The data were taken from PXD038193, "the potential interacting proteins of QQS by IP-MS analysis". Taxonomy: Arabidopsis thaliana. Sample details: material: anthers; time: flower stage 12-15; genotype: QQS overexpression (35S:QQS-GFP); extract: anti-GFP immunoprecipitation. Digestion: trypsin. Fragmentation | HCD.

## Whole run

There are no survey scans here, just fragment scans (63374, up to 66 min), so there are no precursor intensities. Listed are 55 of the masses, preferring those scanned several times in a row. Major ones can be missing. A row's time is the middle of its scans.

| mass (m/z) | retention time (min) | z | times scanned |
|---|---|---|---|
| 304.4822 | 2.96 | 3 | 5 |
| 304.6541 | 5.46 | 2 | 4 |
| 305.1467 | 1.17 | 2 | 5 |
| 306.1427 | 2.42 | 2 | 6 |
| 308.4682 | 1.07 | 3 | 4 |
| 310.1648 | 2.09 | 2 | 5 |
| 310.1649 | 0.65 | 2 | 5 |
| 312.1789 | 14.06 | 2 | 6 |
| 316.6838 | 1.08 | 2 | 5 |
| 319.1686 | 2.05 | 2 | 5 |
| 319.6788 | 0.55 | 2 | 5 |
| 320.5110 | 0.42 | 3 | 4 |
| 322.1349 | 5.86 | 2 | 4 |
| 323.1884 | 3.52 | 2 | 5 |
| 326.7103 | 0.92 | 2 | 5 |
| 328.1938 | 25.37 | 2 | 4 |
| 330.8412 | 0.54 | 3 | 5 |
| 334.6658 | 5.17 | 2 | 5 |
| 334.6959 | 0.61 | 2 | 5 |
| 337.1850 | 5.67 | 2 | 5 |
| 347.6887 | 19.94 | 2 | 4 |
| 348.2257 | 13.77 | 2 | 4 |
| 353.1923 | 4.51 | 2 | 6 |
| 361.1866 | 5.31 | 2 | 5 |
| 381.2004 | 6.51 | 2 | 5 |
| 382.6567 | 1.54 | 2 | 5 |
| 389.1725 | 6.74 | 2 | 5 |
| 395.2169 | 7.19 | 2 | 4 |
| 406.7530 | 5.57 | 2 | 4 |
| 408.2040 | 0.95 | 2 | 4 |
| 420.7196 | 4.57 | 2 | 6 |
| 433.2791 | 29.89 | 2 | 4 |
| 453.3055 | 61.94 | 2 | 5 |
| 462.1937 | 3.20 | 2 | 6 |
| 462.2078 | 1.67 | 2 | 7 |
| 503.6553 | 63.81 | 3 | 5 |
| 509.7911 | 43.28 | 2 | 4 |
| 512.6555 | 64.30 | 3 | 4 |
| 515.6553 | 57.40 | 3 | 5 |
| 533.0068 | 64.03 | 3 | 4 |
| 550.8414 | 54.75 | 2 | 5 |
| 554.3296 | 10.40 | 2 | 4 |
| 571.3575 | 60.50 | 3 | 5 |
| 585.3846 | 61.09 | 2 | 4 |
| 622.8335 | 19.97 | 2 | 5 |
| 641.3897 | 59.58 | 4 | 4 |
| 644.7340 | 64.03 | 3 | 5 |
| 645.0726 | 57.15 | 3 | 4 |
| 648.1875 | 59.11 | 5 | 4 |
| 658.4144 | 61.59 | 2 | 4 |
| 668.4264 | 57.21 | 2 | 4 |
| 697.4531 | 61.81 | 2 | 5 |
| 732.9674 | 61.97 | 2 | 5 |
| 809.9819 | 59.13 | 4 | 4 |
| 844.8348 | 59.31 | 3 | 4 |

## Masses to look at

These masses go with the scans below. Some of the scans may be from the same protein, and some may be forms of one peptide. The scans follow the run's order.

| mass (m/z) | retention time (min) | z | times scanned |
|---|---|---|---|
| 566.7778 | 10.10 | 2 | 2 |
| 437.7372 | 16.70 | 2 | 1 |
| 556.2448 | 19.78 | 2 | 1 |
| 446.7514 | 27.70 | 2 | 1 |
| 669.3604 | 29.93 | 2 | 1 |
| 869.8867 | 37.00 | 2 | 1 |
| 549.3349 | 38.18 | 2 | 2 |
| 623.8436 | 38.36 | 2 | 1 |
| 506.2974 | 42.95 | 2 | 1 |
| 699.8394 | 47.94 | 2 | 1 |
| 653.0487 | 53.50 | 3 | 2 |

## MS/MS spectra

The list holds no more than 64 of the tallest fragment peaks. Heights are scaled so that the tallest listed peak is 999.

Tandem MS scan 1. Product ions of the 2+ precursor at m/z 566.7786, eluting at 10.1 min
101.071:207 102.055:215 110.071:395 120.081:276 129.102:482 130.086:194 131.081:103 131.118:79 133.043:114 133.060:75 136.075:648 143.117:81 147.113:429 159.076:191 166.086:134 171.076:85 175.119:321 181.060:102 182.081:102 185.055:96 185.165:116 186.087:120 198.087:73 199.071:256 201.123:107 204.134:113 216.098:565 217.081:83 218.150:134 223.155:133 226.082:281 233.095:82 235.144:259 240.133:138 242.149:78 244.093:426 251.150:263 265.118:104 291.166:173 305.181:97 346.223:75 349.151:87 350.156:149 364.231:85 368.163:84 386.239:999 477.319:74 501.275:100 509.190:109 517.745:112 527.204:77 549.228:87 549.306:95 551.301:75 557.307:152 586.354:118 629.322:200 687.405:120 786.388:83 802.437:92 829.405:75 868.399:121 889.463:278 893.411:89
Labelled peaks: 147.113 -> y1, 218.150 -> y2, 386.239 -> y4, 586.354 -> y6, 687.405 -> y7, 802.437 -> y8, 889.463 -> y9, 244.093 -> b2, 129.102 -> y1-H2O, 130.086 -> y1-NH3, 201.123 -> y2-NH3, 226.082 -> b2-H2O, 216.098 -> a2, 240.133 -> int PAA, 102.055 -> immonium E
Possible peptides:
- NESDTSIPAAK	99%
Protein: P-loop containing nucleoside triphosphate hydrolases superfamily protein (At4g28000, A0A1P8B5P0)

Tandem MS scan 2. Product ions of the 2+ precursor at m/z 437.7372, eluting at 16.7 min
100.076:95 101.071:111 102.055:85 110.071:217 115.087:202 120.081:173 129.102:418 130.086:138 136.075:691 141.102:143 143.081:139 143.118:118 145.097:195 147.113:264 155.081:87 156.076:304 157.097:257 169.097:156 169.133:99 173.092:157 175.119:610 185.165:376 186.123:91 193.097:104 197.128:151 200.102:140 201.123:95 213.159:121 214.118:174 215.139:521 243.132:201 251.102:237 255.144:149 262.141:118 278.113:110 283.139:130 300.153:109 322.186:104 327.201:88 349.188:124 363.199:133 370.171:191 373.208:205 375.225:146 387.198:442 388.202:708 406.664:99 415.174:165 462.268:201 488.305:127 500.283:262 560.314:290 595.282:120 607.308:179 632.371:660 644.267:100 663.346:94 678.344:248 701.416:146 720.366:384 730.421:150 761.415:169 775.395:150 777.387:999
Labelled peaks: 147.113 -> y1, 373.208 -> y3, 607.308 -> y5, 678.344 -> y6, 775.395 -> y7, 388.202 -> y7(2+), 197.128 -> b2, 129.102 -> y1-H2O, 130.086 -> y1-NH3, 169.133 -> a2, 102.055 -> immonium E, 120.081 -> immonium F
Possible peptides:
- VPAFSPEK	98%
Protein: Protein ACTIVITY OF BC1 COMPLEX KINASE 7, chloroplastic (ABC1K7, B9DGY1)

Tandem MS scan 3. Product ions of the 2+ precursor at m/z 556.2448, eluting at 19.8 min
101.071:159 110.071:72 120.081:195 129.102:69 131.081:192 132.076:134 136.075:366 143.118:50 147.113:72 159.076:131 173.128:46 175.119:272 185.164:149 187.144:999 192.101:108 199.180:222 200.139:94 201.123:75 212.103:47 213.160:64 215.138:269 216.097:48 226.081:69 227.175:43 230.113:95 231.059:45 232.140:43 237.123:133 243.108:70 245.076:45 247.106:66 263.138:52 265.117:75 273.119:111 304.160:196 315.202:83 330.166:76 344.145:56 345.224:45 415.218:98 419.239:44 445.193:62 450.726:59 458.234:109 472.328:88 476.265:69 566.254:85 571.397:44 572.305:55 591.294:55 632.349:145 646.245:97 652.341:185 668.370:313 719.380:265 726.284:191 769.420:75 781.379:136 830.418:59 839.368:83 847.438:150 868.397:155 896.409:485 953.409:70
Labelled peaks: 175.119 -> y1, 304.160 -> y2, 566.254 -> y4, 726.284 -> y5, 839.368 -> y6, 953.409 -> y7, 159.076 -> b2, 273.119 -> b3, 131.081 -> a2, 120.081 -> immonium F
Possible peptides:
- SANLC(+57.02)FDER	99%
Protein: P-loop containing nucleoside triphosphate hydrolases superfamily protein (At4g28000, A0A1P8B5P0)

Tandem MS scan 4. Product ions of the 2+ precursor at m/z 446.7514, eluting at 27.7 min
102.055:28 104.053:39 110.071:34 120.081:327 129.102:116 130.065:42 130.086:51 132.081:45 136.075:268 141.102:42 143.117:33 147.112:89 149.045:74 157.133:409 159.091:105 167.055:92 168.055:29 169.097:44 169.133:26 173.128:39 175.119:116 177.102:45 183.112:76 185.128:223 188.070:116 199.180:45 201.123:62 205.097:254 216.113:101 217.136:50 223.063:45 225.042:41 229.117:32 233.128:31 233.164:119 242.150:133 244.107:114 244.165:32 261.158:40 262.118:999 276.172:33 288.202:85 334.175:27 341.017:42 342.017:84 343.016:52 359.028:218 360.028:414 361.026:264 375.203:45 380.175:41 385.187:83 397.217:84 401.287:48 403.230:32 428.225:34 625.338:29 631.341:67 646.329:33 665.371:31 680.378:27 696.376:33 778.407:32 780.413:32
Labelled peaks: 175.119 -> y1, 288.202 -> y2, 403.230 -> y3, 631.341 -> y5, 778.407 -> y6, 261.158 -> b2, 233.164 -> a2, 120.081 -> immonium F
Possible peptides:
- LFDIDLR selected as M+1	45%
- LFDIANAK selected as M+1	15%
- LFDDLLR selected as M+1	5%
More than one sequence is compatible with the scan.
Protein: Protein ACTIVITY OF BC1 COMPLEX KINASE 7, chloroplastic (ABC1K7, B9DGY1), if the peptide is right

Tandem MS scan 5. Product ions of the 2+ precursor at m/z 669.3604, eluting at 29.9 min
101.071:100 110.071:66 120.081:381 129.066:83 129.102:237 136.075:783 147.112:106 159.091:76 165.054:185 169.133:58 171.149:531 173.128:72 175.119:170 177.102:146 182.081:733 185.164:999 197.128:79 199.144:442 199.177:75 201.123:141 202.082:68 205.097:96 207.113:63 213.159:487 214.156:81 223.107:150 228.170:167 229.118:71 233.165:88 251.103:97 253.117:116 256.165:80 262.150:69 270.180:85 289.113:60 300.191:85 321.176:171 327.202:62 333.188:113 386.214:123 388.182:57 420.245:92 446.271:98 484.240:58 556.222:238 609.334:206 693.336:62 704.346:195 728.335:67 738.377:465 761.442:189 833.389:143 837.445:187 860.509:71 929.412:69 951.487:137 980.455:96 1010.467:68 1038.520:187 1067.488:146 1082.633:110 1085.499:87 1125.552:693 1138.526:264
Labelled peaks: 175.119 -> y1, 262.150 -> y2, 333.188 -> y3, 446.271 -> y4, 609.334 -> y5, 738.377 -> y6, 837.445 -> y7, 951.487 -> y8, 1038.520 -> y9, 1125.552 -> y10, 213.159 -> b2, 300.191 -> b3, 484.240 -> b5-NH3, 185.164 -> a2, 173.128 -> int LS-CO, 201.123 -> int LS, 202.082 -> int SN, 229.118 -> int VE, 289.113 -> int SSN, 388.182 -> int SSNV, 136.075 -> immonium Y
Possible peptides:
- VLSSNVEYLASR	99%
Protein: Serine decarboxylase (SDC, Q9MA74)
Likely co-fragmented peptide: VVASFEGNFPNR/2 at m/z 668.84, with 199.144 -> b2, 270.180 -> b3, 386.214 -> y3, 704.346 -> y6, 833.389 -> y7, 980.455 -> y8, 1067.488 -> y9, 1138.526 -> y10

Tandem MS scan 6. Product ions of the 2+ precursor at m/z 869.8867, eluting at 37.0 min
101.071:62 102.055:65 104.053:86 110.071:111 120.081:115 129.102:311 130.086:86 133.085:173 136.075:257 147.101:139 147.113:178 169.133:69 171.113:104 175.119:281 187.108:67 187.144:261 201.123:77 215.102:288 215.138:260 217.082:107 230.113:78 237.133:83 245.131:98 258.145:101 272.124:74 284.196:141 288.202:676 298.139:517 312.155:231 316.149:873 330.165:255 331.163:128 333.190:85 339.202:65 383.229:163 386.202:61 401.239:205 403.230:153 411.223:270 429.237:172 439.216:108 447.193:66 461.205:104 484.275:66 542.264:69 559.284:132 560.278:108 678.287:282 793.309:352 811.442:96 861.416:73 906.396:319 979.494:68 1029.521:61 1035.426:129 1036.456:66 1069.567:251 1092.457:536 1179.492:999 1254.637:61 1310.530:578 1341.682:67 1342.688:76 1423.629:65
Labelled peaks: 175.119 -> y1, 288.202 -> y2, 403.230 -> y3, 678.287 -> y5, 793.309 -> y6, 906.396 -> y7, 1035.426 -> y8, 1092.457 -> y9, 1179.492 -> y10, 1310.530 -> y11, 1423.629 -> y12, 215.102 -> b2, 316.149 -> b3, 429.237 -> b4, 560.278 -> b5, 386.202 -> y3-NH3, 298.139 -> b3-H2O, 411.223 -> b4-H2O, 542.264 -> b5-H2O, 187.108 -> a2, 401.239 -> a4, 187.144 -> int TL-CO, 215.138 -> int TL, 217.082 -> int DT, 245.131 -> int LM, 312.155 -> int DTL-H2O, 330.165 -> int DTL, 461.205 -> int DTLM, 102.055 -> immonium E, 104.053 -> immonium M
Possible peptides:
- VDTLMSGEIDC(+57.02)DDLR	99%
Protein: Serine decarboxylase (SDC, Q9MA74)

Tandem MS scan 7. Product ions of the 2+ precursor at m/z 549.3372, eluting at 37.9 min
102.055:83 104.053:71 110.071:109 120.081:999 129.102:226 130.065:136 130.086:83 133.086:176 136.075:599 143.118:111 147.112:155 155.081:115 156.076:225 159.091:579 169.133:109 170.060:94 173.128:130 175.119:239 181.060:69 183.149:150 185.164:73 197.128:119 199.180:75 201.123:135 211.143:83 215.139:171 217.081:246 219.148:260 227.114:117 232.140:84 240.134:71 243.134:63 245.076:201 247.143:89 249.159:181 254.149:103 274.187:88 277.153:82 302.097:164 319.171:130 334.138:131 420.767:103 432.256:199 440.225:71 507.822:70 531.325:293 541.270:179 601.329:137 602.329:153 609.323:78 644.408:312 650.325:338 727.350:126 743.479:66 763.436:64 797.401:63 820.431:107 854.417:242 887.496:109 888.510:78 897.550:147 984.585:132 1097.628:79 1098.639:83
Labelled peaks: 175.119 -> y1, 319.171 -> y3, 432.256 -> y4, 531.325 -> y5, 644.408 -> y6, 743.479 -> y7, 420.767 -> y8(2+), 897.550 -> y9, 984.585 -> y10, 201.123 -> b2, 240.134 -> b3-H2O, 173.128 -> a2
Possible peptides:
- LSGPVLVLGSR	99%
Protein: P-loop containing nucleoside triphosphate hydrolases superfamily protein (At4g28000, A0A1P8B5P0)

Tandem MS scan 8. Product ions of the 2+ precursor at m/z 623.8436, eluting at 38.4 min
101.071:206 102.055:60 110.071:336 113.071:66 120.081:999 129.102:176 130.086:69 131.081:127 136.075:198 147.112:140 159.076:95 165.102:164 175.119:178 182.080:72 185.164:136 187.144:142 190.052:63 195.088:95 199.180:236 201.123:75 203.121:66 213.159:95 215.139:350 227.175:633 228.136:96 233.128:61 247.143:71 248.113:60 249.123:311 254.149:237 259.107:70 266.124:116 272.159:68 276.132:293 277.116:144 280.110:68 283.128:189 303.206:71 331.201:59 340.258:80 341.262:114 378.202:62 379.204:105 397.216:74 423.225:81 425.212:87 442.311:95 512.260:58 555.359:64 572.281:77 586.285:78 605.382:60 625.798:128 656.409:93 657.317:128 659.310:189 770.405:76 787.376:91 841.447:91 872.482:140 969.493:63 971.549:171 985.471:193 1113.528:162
Labelled peaks: 175.119 -> y1, 555.359 -> y5, 656.409 -> y6, 872.482 -> y8, 971.549 -> y9, 276.132 -> b2, 259.107 -> b2-NH3, 101.071 -> immonium Q, 120.081 -> immonium F
Possible peptides:
- FQVTDTPGLLR	99%
Protein: P-loop containing nucleoside triphosphate hydrolases superfamily protein (PDE318, A0A1P8AP72)
Likely co-fragmented peptide: GTIVFVHGAPTQSFSYR/3 at m/z 622.99, with 159.076 -> b2, 272.159 -> b3, 425.212 -> y3, 572.281 -> y4, 659.310 -> y5, 787.376 -> y6, 985.471 -> y8, 1113.528 -> y10

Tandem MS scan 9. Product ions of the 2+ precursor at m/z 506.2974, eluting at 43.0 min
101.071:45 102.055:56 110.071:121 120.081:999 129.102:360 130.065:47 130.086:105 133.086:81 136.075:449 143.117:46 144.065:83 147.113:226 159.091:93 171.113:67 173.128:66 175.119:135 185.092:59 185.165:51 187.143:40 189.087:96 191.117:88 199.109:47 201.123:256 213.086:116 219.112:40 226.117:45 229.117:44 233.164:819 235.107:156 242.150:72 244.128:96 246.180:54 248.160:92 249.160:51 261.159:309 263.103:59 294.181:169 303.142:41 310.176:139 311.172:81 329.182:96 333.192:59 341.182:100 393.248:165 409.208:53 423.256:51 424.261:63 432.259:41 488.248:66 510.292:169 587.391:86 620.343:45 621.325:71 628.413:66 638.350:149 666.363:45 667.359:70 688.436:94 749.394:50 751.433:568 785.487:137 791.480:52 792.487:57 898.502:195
Labelled peaks: 147.113 -> y1, 310.176 -> y2, 423.256 -> y3, 510.292 -> y4, 638.350 -> y5, 751.433 -> y6, 898.502 -> y7, 261.159 -> b2, 129.102 -> y1-H2O, 130.086 -> y1-NH3, 620.343 -> y5-H2O, 621.325 -> y5-NH3, 233.164 -> a2, 173.128 -> int SL-CO, 201.123 -> int SL, 242.150 -> int LQ, 311.172 -> int LQS-H2O, 329.182 -> int LQS, 101.071 -> immonium Q, 120.081 -> immonium F, 136.075 -> immonium Y
Possible peptides:
- LFLQSLYK	99%
Protein: P-loop containing nucleoside triphosphate hydrolases superfamily protein (At4g28000, A0A1P8B5P0)

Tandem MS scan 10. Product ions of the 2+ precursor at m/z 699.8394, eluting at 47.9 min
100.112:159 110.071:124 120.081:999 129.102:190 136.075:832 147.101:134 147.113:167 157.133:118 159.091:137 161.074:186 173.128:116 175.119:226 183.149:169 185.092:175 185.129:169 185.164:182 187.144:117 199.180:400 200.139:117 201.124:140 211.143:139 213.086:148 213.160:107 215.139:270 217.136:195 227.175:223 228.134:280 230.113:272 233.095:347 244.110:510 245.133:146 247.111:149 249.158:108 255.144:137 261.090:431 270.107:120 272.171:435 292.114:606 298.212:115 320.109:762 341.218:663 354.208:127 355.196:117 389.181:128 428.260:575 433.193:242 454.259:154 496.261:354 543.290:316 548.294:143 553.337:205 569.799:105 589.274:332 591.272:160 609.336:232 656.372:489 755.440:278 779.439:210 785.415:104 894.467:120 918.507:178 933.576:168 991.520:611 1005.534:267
Labelled peaks: 175.119 -> y1, 609.336 -> y5, 779.439 -> y7, 894.467 -> y8, 991.520 -> y9, 569.799 -> y10(2+), 261.090 -> b2, 233.095 -> a2, 270.107 -> int PDG, 120.081 -> immonium F, 136.075 -> immonium Y
Possible peptides:
- EMFPDGILYASR	99%
Protein: Serine decarboxylase (SDC, Q9MA74)

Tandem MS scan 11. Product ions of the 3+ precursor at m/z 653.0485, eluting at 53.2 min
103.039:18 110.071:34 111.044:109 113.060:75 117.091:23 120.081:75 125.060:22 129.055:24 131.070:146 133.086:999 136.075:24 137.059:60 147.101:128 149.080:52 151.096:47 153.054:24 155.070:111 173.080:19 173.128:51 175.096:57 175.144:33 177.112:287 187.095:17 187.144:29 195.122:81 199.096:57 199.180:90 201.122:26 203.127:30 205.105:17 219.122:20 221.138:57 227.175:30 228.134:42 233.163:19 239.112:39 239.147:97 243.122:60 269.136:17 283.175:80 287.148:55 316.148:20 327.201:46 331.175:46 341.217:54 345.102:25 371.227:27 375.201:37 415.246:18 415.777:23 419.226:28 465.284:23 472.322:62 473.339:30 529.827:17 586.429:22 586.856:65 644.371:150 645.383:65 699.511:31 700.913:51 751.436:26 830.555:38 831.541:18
Labelled peaks: none made
Possible peptides: unassigned

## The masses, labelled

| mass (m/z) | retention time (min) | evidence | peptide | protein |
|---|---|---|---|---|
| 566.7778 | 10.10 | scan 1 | NESDTSIPAAK | P-loop containing nucleoside triphosphate hydrolases superfamily protein (A0A1P8B5P0) |
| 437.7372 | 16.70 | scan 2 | VPAFSPEK | ABC1K7 |
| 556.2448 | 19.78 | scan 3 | SANLC(+57.02)FDER | P-loop containing nucleoside triphosphate hydrolases superfamily protein (A0A1P8B5P0) |
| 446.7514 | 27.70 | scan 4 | LFDIDLR selected as M+1 (only a guess) | ABC1K7, if the peptide is right |
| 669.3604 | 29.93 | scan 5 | VLSSNVEYLASR | SDC |
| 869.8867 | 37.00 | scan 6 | VDTLMSGEIDC(+57.02)DDLR | SDC |
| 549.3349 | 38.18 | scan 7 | LSGPVLVLGSR | P-loop containing nucleoside triphosphate hydrolases superfamily protein (A0A1P8B5P0) |
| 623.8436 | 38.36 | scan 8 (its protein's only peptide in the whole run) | FQVTDTPGLLR | PDE318 (rests on one peptide) |
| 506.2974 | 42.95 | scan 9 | LFLQSLYK | P-loop containing nucleoside triphosphate hydrolases superfamily protein (A0A1P8B5P0) |
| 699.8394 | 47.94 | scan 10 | EMFPDGILYASR | SDC |
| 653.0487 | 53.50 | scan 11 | unknown | - |

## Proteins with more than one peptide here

- Scans 1, 3, 7 and 9: 4 peptides of P-loop containing nucleoside triphosphate hydrolases superfamily protein (At4g28000, A0A1P8B5P0). These scans cover residues 239-255, 293-303 and 471-481 of its 832 residues.
- Scans 5, 6 and 10: 3 peptides of Serine decarboxylase (SDC, Q9MA74). These scans cover residues 187-198, 218-232 and 334-345 of its 482 residues.